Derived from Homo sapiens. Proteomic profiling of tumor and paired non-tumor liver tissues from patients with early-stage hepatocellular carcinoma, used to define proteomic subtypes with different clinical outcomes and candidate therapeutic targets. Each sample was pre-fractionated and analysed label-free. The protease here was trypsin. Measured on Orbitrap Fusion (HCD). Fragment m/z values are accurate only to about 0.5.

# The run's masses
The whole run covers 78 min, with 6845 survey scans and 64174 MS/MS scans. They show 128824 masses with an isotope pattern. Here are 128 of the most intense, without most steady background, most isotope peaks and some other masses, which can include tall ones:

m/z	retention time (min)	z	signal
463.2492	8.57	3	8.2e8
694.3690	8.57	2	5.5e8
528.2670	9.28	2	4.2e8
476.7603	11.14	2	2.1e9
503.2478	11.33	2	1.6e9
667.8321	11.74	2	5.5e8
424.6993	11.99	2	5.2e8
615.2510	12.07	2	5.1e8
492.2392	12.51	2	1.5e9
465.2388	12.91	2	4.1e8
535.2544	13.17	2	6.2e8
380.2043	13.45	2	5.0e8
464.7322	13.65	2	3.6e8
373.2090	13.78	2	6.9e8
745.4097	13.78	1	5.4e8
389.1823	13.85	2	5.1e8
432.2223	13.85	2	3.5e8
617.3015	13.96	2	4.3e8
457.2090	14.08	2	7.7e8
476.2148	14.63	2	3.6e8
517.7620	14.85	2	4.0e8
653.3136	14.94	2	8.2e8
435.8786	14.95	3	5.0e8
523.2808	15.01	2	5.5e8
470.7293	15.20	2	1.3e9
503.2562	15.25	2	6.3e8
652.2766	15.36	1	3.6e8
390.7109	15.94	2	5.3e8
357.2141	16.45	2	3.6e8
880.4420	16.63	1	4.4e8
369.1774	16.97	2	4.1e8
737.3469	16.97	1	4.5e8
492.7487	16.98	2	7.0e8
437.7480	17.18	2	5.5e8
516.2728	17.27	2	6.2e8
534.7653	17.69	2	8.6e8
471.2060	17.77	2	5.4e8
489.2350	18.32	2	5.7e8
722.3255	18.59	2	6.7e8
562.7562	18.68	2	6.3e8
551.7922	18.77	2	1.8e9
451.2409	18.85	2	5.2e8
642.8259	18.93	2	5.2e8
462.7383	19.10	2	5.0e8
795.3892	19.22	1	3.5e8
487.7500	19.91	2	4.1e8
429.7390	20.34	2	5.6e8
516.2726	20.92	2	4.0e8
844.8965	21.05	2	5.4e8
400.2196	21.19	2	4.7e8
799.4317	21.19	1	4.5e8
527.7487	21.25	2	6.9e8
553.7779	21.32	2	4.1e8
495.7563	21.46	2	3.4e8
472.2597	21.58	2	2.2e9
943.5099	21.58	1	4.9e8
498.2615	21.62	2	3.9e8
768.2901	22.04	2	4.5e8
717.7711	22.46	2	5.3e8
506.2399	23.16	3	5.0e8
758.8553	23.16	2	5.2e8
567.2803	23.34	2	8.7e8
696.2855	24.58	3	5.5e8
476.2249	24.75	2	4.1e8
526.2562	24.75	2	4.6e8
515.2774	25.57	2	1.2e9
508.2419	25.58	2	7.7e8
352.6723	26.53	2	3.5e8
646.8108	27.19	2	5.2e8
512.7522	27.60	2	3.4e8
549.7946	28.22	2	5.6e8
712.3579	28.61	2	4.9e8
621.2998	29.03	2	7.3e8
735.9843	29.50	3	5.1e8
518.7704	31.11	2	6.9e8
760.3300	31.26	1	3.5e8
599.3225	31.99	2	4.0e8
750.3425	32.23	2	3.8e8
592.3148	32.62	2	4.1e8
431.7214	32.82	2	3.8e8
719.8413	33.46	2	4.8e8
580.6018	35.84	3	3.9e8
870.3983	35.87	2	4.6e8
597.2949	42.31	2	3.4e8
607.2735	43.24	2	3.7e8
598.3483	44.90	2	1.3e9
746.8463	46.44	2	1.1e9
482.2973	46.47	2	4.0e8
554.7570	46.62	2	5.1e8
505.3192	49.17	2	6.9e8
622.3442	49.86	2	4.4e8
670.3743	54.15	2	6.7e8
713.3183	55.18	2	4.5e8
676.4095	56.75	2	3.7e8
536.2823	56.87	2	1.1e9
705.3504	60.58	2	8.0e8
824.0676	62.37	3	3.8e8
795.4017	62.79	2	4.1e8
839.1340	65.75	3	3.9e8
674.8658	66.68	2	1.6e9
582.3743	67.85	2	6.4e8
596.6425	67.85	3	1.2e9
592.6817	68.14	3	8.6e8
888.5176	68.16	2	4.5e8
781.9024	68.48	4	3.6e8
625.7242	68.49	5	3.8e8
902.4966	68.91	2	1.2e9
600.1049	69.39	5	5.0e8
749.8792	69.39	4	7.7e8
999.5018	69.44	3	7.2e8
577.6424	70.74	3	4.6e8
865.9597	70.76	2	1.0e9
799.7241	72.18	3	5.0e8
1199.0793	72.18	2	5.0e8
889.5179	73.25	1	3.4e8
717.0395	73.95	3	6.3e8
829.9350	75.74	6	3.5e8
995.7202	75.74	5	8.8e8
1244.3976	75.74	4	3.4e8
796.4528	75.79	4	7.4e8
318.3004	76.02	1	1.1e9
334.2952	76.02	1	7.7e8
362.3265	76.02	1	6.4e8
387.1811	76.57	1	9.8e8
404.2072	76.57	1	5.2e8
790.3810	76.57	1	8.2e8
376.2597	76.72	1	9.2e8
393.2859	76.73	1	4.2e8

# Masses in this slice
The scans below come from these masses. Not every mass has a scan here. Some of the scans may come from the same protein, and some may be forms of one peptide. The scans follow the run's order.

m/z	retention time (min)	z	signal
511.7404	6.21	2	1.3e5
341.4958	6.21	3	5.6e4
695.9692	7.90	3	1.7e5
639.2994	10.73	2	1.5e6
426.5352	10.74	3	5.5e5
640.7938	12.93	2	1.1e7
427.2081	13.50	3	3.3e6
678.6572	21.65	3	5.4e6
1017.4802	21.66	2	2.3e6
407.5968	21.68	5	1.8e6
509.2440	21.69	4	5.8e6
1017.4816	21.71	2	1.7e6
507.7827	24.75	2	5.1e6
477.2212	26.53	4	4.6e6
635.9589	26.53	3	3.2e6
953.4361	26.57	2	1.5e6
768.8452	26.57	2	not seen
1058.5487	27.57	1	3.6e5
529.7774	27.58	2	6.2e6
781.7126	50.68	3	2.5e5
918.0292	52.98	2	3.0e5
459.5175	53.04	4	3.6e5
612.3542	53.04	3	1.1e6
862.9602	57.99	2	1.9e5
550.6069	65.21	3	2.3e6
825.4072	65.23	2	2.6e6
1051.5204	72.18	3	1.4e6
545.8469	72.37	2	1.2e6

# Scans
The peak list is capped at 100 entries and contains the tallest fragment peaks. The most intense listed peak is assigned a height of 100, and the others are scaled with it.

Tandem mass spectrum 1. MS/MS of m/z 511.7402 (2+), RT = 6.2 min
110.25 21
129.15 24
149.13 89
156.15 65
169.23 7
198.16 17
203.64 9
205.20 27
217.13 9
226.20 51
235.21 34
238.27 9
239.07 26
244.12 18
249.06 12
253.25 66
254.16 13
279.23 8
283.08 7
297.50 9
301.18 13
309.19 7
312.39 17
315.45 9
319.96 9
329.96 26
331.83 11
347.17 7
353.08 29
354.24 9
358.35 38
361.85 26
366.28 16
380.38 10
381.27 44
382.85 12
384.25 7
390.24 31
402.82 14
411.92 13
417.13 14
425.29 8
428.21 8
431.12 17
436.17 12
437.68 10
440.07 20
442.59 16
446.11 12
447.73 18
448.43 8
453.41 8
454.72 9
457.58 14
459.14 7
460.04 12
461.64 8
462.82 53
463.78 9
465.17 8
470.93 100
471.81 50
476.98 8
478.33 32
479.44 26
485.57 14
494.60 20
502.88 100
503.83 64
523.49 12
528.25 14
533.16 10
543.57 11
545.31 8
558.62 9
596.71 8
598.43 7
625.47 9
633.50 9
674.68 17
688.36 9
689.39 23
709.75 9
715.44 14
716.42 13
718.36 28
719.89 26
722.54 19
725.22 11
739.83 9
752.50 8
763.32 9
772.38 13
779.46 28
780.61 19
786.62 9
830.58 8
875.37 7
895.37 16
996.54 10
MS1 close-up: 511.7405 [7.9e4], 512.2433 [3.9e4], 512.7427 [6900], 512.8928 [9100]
Assignment: QDGPM[Oxidation]PKPH
Confidence in the match: secure
From: Vesicle-associated membrane protein-associated protein A (VAPA, Q9P0L0)
Ions assigned: [(502.88, "precursor-H2O^2"), (253.25, "y2"), (156.15, "y1"), (226.20, "b2-H2O"), (381.27, "y3"), (235.21, "y2-H2O"), (478.33, "y4"), (390.24, "y7^2"), (779.46, "y7"), (361.85, "y6^2"), (110.25, "Imm-H"), (722.54, "y6"), (244.12, "b2"), (447.73, "y8^2"), (528.25, "b5-NH3"), (301.18, "b3"), (625.47, "y5"), (545.31, "b5"), (425.29, "b8-H2O^2"), (283.08, "b3-H2O")]

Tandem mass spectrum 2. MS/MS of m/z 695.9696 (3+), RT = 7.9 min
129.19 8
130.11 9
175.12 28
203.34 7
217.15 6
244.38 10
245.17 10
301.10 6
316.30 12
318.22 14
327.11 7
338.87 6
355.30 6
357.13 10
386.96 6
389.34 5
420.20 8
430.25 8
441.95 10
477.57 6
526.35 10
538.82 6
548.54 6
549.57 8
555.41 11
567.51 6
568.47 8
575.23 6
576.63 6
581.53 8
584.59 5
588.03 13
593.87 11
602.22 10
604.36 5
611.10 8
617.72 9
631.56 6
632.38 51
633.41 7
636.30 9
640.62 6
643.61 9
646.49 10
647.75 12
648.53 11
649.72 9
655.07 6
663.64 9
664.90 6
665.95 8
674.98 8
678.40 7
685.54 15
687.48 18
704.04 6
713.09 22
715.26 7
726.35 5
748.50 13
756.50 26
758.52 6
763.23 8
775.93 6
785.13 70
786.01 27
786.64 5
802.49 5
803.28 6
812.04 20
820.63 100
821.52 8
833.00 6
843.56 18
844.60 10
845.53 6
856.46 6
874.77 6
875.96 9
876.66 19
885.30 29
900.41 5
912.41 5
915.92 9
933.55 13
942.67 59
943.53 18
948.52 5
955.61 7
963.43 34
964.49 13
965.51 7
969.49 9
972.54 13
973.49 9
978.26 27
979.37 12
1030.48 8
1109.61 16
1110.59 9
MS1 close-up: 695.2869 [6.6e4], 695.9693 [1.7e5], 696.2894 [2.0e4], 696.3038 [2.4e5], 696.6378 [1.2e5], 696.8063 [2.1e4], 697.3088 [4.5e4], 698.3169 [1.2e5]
Assignment: MADEAGSEADHEGTHSTK[Carbamidomethyl]R
Confidence in the match: favoured
Runners-up: MADEAGSEADHEGTH[Carbamidomethyl]STKR [outside chance]
Localization is not certain.
From: Fibrinogen alpha chain (FGA, P02671), if the peptide is right
Ions assigned under the best match: [(820.63, "y15^2"), (785.13, "y14^2"), (942.67, "y17^2"), (885.30, "y16^2"), (175.12, "y1 or a2"), (978.26, "y18^2"), (756.50, "y13^2"), (713.09, "y12^2"), (843.56, "y7"), (1109.61, "y9"), (685.54, "y5"), (318.22, "b3"), (972.54, "y8"), (555.41, "y9^2"), (844.60, "y7 iso1"), (973.49, "y8 iso1"), (1110.59, "y9 iso1"), (203.34, "b2"), (955.61, "y8-NH3"), (575.23, "b6"), (786.64, "y6")]

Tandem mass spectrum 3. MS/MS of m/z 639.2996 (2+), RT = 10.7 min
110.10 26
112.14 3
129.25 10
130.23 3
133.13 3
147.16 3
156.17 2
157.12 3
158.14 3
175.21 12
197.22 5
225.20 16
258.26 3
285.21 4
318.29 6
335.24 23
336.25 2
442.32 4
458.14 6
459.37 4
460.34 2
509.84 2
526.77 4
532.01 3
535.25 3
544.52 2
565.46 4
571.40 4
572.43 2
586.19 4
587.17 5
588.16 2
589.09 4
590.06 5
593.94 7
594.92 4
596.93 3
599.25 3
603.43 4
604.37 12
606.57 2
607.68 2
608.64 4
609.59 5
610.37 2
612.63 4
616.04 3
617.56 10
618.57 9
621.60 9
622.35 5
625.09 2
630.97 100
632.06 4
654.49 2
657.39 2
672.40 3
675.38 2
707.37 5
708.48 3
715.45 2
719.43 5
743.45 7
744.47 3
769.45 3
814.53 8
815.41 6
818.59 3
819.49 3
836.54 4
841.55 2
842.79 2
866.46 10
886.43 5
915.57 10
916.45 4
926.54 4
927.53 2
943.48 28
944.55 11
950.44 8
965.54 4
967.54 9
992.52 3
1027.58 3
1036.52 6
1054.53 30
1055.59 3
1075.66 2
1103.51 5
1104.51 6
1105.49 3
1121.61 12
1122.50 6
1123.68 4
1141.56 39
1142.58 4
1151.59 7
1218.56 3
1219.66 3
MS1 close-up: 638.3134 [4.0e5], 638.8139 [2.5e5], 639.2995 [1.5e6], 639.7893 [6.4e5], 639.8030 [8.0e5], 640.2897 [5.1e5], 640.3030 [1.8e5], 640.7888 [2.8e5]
Assignment: RGVEETAAEC[Carbamidomethyl]R
Confidence in the match: secure
From: 17-beta-hydroxysteroid dehydrogenase 13 (HSD17B13, Q7Z5P4)
Ions assigned: [(943.48, "b9"), (335.24, "y2"), (1121.61, "y10"), (175.21, "y1"), (944.55, "b9 iso1"), (129.25, "a1"), (915.57, "a9"), (814.53, "b8"), (743.45, "b7"), (1104.51, "y10-NH3"), (1122.50, "y10 iso1"), (707.37, "y6"), (197.22, "b2-NH3"), (285.21, "a3"), (442.32, "b4"), (926.54, "b9-NH3"), (571.40, "b5"), (965.54, "y8"), (158.14, "y1-NH3"), (672.40, "b6"), (535.25, "y4"), (708.48, "y6 iso1"), (1105.49, "y10-NH3 iso1"), (744.47, "b7 iso1"), (654.49, "b6-H2O"), (927.53, "b9-NH3 iso1"), (715.45, "a7")]

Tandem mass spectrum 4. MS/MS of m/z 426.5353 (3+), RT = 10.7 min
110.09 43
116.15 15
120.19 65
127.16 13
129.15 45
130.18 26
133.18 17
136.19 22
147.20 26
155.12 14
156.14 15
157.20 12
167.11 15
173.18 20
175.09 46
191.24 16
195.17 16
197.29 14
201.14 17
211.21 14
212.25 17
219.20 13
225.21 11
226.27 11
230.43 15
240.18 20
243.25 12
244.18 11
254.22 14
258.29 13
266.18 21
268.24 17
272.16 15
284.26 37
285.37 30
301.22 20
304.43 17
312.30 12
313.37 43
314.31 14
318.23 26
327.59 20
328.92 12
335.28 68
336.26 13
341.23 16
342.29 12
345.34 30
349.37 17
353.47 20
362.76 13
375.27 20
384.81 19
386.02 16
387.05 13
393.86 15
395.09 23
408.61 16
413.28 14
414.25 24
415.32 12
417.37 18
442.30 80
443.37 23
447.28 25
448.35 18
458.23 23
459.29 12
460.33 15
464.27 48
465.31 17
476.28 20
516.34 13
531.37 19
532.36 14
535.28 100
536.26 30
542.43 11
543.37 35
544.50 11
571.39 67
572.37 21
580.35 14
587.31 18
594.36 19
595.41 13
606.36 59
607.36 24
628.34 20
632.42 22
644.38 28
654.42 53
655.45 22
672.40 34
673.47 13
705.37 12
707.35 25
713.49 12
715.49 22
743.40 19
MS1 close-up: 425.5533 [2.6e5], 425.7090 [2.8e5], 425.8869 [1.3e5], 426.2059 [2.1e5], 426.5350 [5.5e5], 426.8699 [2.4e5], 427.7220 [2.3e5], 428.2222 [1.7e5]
The same neutral mass as scan 3, in a different charge state and at about the same time. The peaks in common include that scan's b4, b5, b6, b7, y1, y2, y4 and y6.
Assignment: RGVEETAAEC[Carbamidomethyl]R
Confidence in the match: secure
From: 17-beta-hydroxysteroid dehydrogenase 13 (HSD17B13, Q7Z5P4)
Ions assigned: [(535.28, "y4"), (442.30, "b4"), (335.28, "y2"), (571.39, "b5"), (606.36, "y5"), (464.27, "y3"), (175.09, "y1"), (129.15, "a1"), (313.37, "b3"), (672.40, "b6"), (536.26, "y4 iso1"), (318.23, "y2-NH3"), (707.35, "y6"), (607.36, "y5 iso1"), (443.37, "b4 iso1"), (572.37, "b5 iso1"), (743.40, "b7"), (465.31, "y3 iso1"), (673.47, "b6 iso1")]

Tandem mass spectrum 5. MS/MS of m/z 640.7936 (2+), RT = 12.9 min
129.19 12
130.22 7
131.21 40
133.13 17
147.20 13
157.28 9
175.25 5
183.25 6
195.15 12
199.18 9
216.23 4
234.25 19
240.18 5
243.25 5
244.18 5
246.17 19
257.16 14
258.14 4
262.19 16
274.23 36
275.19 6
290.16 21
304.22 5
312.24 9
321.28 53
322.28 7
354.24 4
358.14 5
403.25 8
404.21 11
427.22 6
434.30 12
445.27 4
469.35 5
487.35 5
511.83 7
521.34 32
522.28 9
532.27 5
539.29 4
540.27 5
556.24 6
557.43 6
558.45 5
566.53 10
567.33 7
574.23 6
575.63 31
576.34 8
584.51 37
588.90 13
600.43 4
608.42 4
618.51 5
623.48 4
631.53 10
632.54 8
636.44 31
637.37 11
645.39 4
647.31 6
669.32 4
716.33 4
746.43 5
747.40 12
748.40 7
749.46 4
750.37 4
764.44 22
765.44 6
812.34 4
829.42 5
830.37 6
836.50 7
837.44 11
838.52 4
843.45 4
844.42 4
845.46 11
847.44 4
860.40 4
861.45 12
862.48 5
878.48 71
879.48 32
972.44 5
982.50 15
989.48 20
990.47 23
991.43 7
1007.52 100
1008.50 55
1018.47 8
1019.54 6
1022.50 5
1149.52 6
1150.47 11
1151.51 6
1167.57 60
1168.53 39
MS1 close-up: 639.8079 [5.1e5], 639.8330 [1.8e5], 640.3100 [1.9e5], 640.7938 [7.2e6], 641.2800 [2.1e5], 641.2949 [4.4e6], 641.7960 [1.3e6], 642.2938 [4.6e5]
Assignment: none found

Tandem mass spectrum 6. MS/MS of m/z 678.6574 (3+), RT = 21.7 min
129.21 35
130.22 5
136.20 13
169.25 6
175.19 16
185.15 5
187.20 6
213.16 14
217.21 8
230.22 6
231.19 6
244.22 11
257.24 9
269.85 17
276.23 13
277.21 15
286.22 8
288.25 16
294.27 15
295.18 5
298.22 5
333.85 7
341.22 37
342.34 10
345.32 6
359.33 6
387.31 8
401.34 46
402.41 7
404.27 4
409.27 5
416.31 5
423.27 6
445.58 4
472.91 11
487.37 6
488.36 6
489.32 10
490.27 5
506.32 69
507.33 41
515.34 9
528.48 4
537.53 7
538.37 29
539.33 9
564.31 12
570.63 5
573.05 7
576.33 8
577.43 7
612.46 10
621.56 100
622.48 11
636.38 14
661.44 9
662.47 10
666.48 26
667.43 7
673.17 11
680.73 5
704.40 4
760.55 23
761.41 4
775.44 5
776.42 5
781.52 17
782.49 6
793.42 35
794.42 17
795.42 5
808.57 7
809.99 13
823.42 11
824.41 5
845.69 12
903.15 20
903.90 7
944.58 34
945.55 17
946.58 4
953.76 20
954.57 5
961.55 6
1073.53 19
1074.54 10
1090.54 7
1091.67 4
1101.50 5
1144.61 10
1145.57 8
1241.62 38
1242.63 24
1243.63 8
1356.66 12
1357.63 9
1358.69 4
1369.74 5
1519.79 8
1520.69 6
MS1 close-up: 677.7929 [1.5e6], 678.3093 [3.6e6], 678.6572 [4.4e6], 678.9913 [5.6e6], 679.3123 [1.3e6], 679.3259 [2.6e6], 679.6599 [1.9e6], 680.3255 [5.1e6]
Assignment: KTDAVYDPAEYDKHPER
Confidence in the match: secure
From: Alpha-aminoadipic semialdehyde synthase, mitochondrial (AASS, Q9UDR5)
Ions assigned: [(621.56, "y10^2"), (401.34, "y3"), (1241.62, "y10"), (793.42, "b7"), (944.58, "y7"), (538.37, "y4"), (666.48, "y5"), (1242.63, "y10 iso1"), (760.55, "y12^2"), (903.15, "y15^2"), (953.76, "y16^2"), (1073.53, "y8"), (794.42, "b7 iso1"), (781.52, "y6"), (269.85, "y4^2"), (945.55, "y7 iso1"), (175.19, "y1"), (213.16, "b2-NH3"), (636.38, "y16^3"), (136.20, "Imm-Y"), (809.99, "y13^2"), (1356.66, "y11"), (845.69, "y14^2"), (1074.54, "y8 iso1"), (1144.61, "y9"), (612.46, "y10-H2O^2"), (515.34, "b5"), (661.44, "b6-NH3"), (539.33, "y4 iso1"), (1357.63, "y11 iso1"), (1145.57, "y9 iso1"), (1519.79, "y12"), (286.22, "y2-H2O"), (573.05, "y9^2"), (1090.54, "b10"), (333.85, "y5^2"), (402.41, "y3 iso1"), (667.43, "y5 iso1"), (230.22, "b2"), (782.49, "y6 iso1"), (487.37, "a5"), (961.55, "b9"), (1520.69, "y12 iso1"), (345.32, "b3"), (416.31, "b4"), (776.42, "b7-NH3"), (775.44, "b7-H2O"), (1091.67, "b10 iso1")]

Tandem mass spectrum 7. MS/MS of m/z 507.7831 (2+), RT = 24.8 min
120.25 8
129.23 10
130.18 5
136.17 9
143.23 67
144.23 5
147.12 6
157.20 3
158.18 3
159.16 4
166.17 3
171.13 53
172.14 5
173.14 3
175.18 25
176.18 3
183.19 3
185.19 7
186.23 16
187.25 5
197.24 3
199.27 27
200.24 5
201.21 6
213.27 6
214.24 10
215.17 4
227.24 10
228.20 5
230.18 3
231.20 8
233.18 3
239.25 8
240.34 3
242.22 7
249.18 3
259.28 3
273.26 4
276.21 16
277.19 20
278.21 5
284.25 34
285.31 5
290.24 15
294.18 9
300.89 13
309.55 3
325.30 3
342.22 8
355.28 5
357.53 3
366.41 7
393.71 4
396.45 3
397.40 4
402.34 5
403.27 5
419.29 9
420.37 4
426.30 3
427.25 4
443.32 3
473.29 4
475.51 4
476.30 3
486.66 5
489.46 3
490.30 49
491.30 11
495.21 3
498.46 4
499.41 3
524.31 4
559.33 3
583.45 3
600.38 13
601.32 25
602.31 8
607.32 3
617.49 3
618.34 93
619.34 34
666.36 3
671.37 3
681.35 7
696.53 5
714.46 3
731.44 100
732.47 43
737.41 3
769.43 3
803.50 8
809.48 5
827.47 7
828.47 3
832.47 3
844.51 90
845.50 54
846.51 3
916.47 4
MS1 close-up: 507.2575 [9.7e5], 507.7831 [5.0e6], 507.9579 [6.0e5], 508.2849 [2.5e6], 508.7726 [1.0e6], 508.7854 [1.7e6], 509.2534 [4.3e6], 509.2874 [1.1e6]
Assignment: AVLLQAEDR
Confidence in the match: secure
From: Malonyl-CoA decarboxylase, mitochondrial (MLYCD, O95822)
Ions assigned: [(731.44, "y6"), (618.34, "y5"), (844.51, "y7"), (143.23, "a2"), (845.50, "y7 iso1"), (171.13, "b2"), (490.30, "y4"), (732.47, "y6 iso1"), (619.34, "y5 iso1"), (284.25, "b3"), (601.32, "y5-NH3"), (175.18, "y1"), (290.24, "y2"), (600.38, "y5-H2O"), (300.89, "y5-H2O^2"), (491.30, "y4 iso1"), (419.29, "y3"), (602.31, "y5-NH3 iso1"), (827.47, "y7-NH3"), (397.40, "b4"), (473.29, "y4-NH3"), (828.47, "y7-NH3 iso1"), (158.18, "y1-NH3"), (157.20, "y1-H2O")]

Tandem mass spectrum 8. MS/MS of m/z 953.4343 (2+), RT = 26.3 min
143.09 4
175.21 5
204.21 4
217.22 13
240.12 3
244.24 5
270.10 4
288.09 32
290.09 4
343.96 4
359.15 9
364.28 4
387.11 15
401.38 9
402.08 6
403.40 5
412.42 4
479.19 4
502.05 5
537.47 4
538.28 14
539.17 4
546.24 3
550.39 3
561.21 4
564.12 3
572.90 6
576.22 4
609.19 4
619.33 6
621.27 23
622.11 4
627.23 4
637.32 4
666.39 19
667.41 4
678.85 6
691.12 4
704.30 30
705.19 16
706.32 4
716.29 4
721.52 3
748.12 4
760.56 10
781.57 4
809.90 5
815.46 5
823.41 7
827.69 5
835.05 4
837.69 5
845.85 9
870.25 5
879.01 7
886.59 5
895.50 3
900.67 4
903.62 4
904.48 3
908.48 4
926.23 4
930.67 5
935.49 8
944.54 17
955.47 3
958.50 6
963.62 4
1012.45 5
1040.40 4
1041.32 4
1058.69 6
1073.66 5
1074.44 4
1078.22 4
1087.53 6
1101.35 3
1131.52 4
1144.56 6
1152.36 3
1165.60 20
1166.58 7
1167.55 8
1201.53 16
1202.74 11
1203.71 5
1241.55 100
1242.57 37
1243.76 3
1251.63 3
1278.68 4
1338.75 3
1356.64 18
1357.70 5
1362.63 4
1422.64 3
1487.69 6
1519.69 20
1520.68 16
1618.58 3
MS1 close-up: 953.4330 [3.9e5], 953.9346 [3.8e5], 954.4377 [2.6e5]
Compared with scan 6, the neutral mass is about 128.10 Da lighter. Recurring here: scan 6's y9, y10, y10^2, y11, y12, y12^2, y13^2 and y14^2. Moved by the same mass: that scan's b3 to 217.22 (b2 here), b4 to 288.09 (b3 here), b5 to 387.11 (b4 here).
Assignment: TDAVYDPAEYDKHPER
Confidence in the match: secure
From: Alpha-aminoadipic semialdehyde synthase, mitochondrial (AASS, Q9UDR5)
Ions assigned: [(1241.55, "y10"), (1242.57, "y10 iso1"), (288.09, "b3"), (621.27, "y10^2"), (1519.69, "y12"), (666.39, "y5"), (1356.64, "y11"), (1520.68, "y12 iso1"), (387.11, "b4"), (538.28, "y4"), (217.22, "b2"), (760.56, "y12^2"), (401.38, "y3"), (359.15, "a4"), (845.85, "y14^2"), (1144.56, "y9"), (678.85, "y11^2"), (1487.69, "b13-H2O"), (815.46, "b8-H2O"), (1357.70, "y11 iso1"), (1073.66, "y8"), (175.21, "y1"), (809.90, "y13^2"), (637.32, "a6"), (667.41, "y5 iso1"), (270.10, "b3-H2O"), (539.17, "y4 iso1"), (550.39, "b5")]

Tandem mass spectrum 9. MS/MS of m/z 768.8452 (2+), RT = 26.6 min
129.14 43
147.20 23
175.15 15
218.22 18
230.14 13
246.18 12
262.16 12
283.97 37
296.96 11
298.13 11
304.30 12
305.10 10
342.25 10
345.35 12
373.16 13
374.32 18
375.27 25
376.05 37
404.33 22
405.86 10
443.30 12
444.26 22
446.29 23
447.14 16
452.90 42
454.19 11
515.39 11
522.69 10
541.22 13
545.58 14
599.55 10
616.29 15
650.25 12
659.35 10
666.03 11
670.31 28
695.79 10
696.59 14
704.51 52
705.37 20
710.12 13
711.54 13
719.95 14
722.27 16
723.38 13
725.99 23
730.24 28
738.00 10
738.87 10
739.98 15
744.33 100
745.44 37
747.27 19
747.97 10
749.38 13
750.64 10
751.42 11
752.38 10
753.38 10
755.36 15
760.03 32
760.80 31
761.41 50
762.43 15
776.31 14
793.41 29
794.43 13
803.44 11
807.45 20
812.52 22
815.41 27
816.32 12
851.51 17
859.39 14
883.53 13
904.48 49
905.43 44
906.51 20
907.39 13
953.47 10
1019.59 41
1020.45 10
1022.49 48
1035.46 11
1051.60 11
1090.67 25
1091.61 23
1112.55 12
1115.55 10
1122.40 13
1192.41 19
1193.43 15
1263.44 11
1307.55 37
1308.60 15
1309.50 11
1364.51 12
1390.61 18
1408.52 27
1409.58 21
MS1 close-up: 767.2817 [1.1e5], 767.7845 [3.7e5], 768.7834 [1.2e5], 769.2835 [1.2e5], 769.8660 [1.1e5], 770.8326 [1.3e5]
Against scan 6, this peptide measures about 497.27 Da lighter. Shared peaks include scan 6's b2, b3, b5, b7 and b10. Shifted by that mass: that scan's y6 to 283.97 (y2 here), y10 to 744.33 (y6 here), y11 to 859.39 (y7 here), y12 to 1022.49 (y8 here).
Assignment: KTDAVYDPAEYDK plus a sodium ion in place of a proton (+21.982 Da), site not determined
Confidence in the match: probable
From: Alpha-aminoadipic semialdehyde synthase, mitochondrial (AASS, Q9UDR5)
Ions assigned: [(744.33, "y6"), (1022.49, "y8"), (129.14, "y1-H2O"), (1307.55, "y11"), (745.44, "y6 iso1"), (283.97, "y2"), (760.03, "precursor-H2O^2"), (793.41, "b7"), (1408.52, "y12"), (1090.67, "b10"), (147.20, "y1"), (1409.58, "y12 iso1"), (1192.41, "y10"), (1390.61, "b12"), (1308.60, "y11 iso1"), (1193.43, "y10 iso1"), (859.39, "y7"), (776.31, "b7-NH3"), (230.14, "b2"), (794.43, "b7 iso1"), (345.35, "b3"), (515.39, "b5")]

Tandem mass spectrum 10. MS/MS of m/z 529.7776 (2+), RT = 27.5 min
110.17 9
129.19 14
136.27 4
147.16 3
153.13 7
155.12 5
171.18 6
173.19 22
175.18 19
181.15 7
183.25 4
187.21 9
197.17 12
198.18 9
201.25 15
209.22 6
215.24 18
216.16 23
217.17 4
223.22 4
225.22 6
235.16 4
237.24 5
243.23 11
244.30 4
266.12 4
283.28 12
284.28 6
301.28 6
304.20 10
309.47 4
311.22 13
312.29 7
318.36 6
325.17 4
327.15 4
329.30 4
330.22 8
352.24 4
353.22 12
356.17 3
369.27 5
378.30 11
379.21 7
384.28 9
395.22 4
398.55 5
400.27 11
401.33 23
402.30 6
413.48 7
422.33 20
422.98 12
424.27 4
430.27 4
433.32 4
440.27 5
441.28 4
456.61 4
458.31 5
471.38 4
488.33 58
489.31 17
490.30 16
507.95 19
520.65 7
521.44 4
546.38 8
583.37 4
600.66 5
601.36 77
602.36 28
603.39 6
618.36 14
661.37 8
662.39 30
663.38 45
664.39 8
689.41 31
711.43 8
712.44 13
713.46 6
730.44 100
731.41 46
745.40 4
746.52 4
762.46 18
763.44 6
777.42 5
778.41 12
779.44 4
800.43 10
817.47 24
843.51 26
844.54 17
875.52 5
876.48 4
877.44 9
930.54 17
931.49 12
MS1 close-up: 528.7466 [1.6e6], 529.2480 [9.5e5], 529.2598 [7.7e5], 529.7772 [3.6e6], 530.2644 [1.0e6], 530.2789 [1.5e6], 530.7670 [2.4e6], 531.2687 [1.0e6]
Assignment: GASLELSPER
Confidence in the match: secure
From: Hydroxyproline dehydrogenase (PRODH2, Q9UF12)
Ions assigned: [(730.44, "y6"), (601.36, "y5"), (488.33, "y4"), (731.41, "y6 iso1"), (602.36, "y5 iso1"), (843.51, "y7"), (401.33, "y3"), (216.16, "b3"), (422.33, "y7^2"), (175.18, "y1"), (844.54, "y7 iso1"), (930.54, "y8"), (489.31, "y4 iso1"), (129.19, "b2"), (712.44, "y6-H2O"), (311.22, "b4-H2O"), (931.49, "y8 iso1"), (304.20, "y2"), (384.28, "y3-NH3"), (402.30, "y3 iso1"), (440.27, "b5-H2O"), (458.31, "b5"), (430.27, "a5"), (329.30, "b4"), (583.37, "y5-H2O")]

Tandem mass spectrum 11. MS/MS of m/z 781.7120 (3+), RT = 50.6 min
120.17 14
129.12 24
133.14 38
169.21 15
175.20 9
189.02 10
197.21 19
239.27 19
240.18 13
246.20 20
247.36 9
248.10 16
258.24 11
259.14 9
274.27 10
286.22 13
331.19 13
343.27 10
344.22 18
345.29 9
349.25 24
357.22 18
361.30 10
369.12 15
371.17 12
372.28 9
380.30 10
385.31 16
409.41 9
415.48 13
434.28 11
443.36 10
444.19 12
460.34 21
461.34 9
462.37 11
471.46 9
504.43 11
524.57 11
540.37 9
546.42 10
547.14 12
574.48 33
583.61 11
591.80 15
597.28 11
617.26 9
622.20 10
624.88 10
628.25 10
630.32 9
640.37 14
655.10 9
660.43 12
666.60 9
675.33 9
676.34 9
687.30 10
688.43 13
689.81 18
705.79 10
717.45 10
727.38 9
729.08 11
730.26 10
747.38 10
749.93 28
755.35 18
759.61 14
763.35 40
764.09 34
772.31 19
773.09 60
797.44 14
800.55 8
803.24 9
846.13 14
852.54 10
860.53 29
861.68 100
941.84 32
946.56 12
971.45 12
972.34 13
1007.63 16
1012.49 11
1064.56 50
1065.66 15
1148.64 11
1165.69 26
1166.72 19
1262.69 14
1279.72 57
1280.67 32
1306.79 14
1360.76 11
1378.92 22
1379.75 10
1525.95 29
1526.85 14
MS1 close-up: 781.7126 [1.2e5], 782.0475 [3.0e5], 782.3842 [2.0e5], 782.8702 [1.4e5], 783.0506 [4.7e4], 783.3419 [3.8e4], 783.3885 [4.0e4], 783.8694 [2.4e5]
Assignment: TSC[Carbamidomethyl]LC[Carbamidomethyl]PVFVNTGFTK[Carbamidomethyl]NPSTR
Confidence in the match: favoured
From: 17-beta-hydroxysteroid dehydrogenase 13 (HSD17B13, Q7Z5P4), if the peptide is right
Ions assigned: [(861.68, "y15^2"), (1279.72, "y11"), (1064.56, "b9 or y9"), (763.35, "y13^2"), (574.48, "y5"), (1280.67, "y11 iso1"), (941.84, "y16^2"), (860.53, "y7"), (1525.95, "y13"), (1165.69, "y10"), (349.25, "b3"), (1378.92, "y12"), (460.34, "y4"), (1166.72, "y10 iso1"), (1007.63, "y8"), (1526.85, "y13 iso1"), (640.37, "y11^2 or b11^2"), (1262.69, "y11-NH3 or b11-NH3"), (120.17, "Imm-F"), (759.61, "y6"), (331.19, "b3-H2O"), (258.24, "y2-H2O"), (434.28, "a4"), (462.37, "b4"), (583.61, "y10^2"), (504.43, "y8^2"), (1379.75, "y12 iso1"), (380.30, "y6^2"), (461.34, "y4 iso1"), (175.20, "y1")]

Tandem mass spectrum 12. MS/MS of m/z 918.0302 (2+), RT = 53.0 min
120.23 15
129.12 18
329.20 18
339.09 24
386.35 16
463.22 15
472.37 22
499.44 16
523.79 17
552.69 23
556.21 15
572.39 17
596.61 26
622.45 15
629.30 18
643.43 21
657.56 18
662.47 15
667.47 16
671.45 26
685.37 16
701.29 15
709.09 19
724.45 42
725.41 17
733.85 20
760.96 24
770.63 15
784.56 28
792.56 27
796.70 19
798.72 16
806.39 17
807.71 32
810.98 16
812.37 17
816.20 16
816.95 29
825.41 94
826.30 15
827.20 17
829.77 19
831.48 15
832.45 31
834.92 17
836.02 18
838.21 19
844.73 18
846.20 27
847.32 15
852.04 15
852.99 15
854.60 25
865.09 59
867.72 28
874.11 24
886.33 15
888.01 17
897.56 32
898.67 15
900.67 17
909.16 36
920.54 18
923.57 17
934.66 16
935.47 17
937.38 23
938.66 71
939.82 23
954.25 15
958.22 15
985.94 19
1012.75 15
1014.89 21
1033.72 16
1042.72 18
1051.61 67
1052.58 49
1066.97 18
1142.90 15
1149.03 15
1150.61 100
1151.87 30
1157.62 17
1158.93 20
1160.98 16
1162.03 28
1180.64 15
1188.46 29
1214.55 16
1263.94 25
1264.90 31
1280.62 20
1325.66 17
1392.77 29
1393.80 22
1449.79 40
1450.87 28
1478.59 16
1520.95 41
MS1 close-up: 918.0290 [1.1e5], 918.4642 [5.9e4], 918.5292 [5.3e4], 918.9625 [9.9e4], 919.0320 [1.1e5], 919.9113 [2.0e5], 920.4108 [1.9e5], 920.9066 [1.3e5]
Assignment: KSVAGEIVLITGAGHGIGR
Confidence in the match: secure
From: 17-beta-hydroxysteroid dehydrogenase 13 (HSD17B13, Q7Z5P4)
Ions assigned: [(1150.61, "y12"), (825.41, "y9"), (938.66, "y10"), (1051.61, "y11"), (1052.58, "y11 iso1"), (724.45, "y8"), (1520.95, "y16"), (1449.79, "y15"), (909.16, "precursor-H2O^2"), (897.56, "b9"), (1392.77, "y14"), (784.56, "b8"), (1450.87, "y15 iso1"), (760.96, "y16^2"), (939.82, "y10 iso1"), (1393.80, "y14 iso1"), (920.54, "y10-H2O"), (725.41, "y8 iso1"), (572.39, "b6"), (685.37, "b7"), (386.35, "b4"), (667.47, "y7 or b7-H2O"), (826.30, "y9 iso1"), (898.67, "b9 iso1")]

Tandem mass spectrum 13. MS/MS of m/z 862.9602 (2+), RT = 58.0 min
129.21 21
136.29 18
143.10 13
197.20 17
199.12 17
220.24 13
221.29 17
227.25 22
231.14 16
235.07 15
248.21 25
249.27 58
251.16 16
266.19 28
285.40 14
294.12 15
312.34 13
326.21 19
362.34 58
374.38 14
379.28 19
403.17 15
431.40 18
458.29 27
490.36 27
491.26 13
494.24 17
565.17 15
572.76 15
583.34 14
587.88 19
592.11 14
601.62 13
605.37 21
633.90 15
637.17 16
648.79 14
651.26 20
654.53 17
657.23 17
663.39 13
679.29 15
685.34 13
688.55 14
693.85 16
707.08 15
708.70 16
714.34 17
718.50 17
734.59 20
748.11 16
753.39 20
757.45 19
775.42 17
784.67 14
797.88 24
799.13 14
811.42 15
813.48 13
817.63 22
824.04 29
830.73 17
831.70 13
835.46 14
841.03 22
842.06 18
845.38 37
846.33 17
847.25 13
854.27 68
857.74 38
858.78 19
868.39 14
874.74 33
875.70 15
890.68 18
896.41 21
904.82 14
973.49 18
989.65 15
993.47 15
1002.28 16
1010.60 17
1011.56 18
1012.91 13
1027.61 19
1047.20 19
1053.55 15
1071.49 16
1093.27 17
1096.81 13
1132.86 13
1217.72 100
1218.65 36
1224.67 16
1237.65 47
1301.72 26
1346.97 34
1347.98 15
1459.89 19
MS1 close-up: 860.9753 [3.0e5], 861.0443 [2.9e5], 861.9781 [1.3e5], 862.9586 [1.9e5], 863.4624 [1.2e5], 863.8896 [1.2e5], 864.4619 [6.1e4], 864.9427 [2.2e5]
Assignment: QHLEPFVGVLSSHFK
Confidence in the match: secure
From: Ubiquitin carboxyl-terminal hydrolase 47 (USP47, Q96K76)
Ions assigned: [(1217.72, "y11"), (854.27, "precursor-H2O^2"), (249.27, "b2-NH3"), (362.34, "b3-NH3"), (1218.65, "y11 iso1"), (1346.97, "y12"), (874.74, "y8"), (266.19, "b2"), (490.36, "b4-H2O"), (248.21, "b2-H2O"), (817.63, "y7"), (605.37, "y5 or b5"), (129.21, "y1-H2O"), (379.28, "b3"), (1459.89, "y13"), (973.49, "y9"), (431.40, "y3"), (718.50, "y6"), (875.70, "y8 iso1"), (1347.98, "y12 iso1"), (989.65, "b9-H2O"), (294.12, "y2"), (799.13, "y14^2")]

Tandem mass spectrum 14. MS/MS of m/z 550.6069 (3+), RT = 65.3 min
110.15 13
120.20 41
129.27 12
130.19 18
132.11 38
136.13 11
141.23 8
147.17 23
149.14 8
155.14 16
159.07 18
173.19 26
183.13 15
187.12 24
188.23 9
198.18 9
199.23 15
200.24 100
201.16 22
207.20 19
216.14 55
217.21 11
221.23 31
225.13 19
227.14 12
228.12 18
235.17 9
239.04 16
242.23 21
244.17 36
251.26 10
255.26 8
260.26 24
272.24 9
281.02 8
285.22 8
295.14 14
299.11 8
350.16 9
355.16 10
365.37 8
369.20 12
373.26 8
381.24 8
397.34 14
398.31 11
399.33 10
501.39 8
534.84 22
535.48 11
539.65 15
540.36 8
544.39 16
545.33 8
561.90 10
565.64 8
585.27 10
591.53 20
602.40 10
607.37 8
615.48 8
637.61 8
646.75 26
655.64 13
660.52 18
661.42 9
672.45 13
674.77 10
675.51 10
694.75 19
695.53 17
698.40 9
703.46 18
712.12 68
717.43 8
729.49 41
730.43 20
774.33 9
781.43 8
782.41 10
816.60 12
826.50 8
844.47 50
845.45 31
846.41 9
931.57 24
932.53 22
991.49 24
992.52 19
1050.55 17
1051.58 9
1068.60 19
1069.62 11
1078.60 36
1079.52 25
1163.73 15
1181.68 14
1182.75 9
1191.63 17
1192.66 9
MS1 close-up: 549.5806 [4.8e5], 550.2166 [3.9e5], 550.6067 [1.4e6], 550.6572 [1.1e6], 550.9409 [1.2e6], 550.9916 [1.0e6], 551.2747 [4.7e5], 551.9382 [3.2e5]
Assignment: GWQSLSFDGGAFHLK
Confidence in the match: secure
From: Hydroxyproline dehydrogenase (PRODH2, Q9UF12)
Ions assigned: [(216.14, "a2"), (844.47, "y8"), (729.49, "y7"), (120.20, "Imm-F"), (244.17, "b2"), (1078.60, "y10"), (845.45, "y8 iso1"), (1079.52, "y10 iso1"), (991.49, "y9"), (260.26, "y2"), (147.17, "y1"), (242.23, "y2-H2O"), (730.43, "y7 iso1"), (992.52, "y9 iso1"), (130.19, "y1-NH3"), (159.07, "Imm-W"), (1191.63, "y11"), (544.39, "y4"), (199.23, "y3^2"), (397.34, "y3"), (110.15, "Imm-H"), (672.45, "y6"), (355.16, "b3-NH3"), (1192.66, "y11 iso1"), (365.37, "y7^2"), (615.48, "y5"), (826.50, "y8-H2O")]

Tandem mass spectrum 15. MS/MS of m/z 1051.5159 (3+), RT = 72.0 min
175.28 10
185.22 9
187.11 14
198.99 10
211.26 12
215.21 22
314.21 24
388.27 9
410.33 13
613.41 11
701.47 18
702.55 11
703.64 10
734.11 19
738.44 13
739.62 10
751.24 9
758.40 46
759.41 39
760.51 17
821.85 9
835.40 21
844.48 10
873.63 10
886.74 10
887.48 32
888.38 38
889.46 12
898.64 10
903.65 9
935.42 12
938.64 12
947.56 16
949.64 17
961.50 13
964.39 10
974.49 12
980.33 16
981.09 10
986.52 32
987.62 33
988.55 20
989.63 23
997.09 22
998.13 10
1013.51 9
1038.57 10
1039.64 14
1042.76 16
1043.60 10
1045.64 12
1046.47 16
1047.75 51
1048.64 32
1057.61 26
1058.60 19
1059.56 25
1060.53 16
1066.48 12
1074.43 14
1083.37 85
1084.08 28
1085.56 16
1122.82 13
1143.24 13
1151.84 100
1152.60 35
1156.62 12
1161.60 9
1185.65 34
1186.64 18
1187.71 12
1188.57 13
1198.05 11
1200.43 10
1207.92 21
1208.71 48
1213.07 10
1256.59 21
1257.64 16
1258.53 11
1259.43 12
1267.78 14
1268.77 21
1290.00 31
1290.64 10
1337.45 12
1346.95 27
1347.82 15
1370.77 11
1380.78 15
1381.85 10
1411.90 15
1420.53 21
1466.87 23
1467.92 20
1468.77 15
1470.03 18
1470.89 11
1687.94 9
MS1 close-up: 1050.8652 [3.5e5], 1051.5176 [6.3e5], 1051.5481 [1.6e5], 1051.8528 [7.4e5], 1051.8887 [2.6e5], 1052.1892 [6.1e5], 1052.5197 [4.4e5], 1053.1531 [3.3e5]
Assignment: no peptide assigned

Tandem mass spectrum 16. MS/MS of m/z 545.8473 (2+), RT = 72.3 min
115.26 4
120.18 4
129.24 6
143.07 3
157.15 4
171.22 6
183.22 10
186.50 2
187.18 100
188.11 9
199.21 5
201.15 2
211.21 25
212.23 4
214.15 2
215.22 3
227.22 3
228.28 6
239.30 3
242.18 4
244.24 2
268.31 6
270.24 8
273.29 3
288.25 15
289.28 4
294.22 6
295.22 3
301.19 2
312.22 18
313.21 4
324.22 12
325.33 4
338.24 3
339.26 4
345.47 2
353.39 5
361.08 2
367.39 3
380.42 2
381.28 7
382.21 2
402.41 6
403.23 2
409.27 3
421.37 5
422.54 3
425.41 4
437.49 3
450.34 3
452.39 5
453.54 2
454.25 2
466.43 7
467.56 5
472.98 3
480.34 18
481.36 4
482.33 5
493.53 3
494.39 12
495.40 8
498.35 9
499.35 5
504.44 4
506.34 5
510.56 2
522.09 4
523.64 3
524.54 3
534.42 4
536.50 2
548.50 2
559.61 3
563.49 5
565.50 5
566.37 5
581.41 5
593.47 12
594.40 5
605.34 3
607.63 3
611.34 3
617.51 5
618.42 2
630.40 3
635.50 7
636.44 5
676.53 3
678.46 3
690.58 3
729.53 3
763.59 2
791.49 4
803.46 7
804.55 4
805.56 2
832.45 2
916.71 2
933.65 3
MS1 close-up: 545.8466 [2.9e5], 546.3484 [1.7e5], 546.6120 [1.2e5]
Assignment: LGVPLLPLTPA
Confidence in the match: secure
From: Malonate--CoA ligase ACSF3, mitochondrial (ACSF3, Q4G176)
Ions assigned: [(187.18, "y2"), (480.34, "b5"), (288.25, "y3"), (593.47, "b6"), (498.35, "y5"), (171.22, "b2"), (594.40, "b6 iso1"), (481.36, "b5 iso1"), (339.26, "a4"), (690.58, "b7"), (367.39, "b4")]

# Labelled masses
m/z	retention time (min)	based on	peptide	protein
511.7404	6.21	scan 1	QDGPM[Oxidation]PKPH	VAPA
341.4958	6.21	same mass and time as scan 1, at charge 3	QDGPM[Oxidation]PKPH	VAPA
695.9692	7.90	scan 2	MADEAGSEADHEGTHSTK[Carbamidomethyl]R (uncertain)	FGA, if the peptide is right
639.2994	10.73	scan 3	RGVEETAAEC[Carbamidomethyl]R	HSD17B13
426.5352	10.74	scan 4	RGVEETAAEC[Carbamidomethyl]R	HSD17B13
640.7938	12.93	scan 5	unassigned	-
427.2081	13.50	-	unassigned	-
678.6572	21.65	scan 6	KTDAVYDPAEYDKHPER	AASS
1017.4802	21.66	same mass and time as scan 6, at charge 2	KTDAVYDPAEYDKHPER	AASS
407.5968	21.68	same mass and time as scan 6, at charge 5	KTDAVYDPAEYDKHPER	AASS
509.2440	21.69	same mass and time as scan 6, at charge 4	KTDAVYDPAEYDKHPER	AASS
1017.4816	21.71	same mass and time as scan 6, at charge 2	KTDAVYDPAEYDKHPER	AASS
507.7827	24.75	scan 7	AVLLQAEDR	MLYCD
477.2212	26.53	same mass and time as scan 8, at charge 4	TDAVYDPAEYDKHPER	AASS
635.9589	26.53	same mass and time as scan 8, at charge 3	TDAVYDPAEYDKHPER	AASS
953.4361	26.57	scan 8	TDAVYDPAEYDKHPER	AASS
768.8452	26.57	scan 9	KTDAVYDPAEYDK and a sodium ion in place of a proton (+21.982 Da), position not fixed by the fragments	AASS
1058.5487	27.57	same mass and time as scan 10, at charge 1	GASLELSPER	PRODH2
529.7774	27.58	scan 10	GASLELSPER	PRODH2
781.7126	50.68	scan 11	TSC[Carbamidomethyl]LC[Carbamidomethyl]PVFVNTGFTK[Carbamidomethyl]NPSTR (uncertain)	HSD17B13, if the peptide is right
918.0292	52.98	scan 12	KSVAGEIVLITGAGHGIGR	HSD17B13
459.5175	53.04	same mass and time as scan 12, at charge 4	KSVAGEIVLITGAGHGIGR	HSD17B13
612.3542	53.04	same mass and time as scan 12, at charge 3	KSVAGEIVLITGAGHGIGR	HSD17B13
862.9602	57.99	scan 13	QHLEPFVGVLSSHFK	USP47
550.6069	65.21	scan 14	GWQSLSFDGGAFHLK	PRODH2
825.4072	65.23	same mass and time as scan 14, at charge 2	GWQSLSFDGGAFHLK	PRODH2
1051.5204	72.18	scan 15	unassigned	-
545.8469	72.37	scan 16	LGVPLLPLTPA	ACSF3

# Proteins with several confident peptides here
- Scans 3, 4 and 12: 2 peptides of 17-beta-hydroxysteroid dehydrogenase 13 (HSD17B13, Q7Z5P4). These scans cover residues 32-50 and 71-81 of its 300 residues. Scan 11 may belong here too.
- Scans 6, 8 and 9: 3 peptides of Alpha-aminoadipic semialdehyde synthase, mitochondrial (AASS, Q9UDR5). These scans cover residues 274-290 of its 926 residues.
- Scans 10 and 14: 2 peptides of Hydroxyproline dehydrogenase (PRODH2, Q9UF12). These scans cover residues 18-32 and 181-190 of its 460 residues.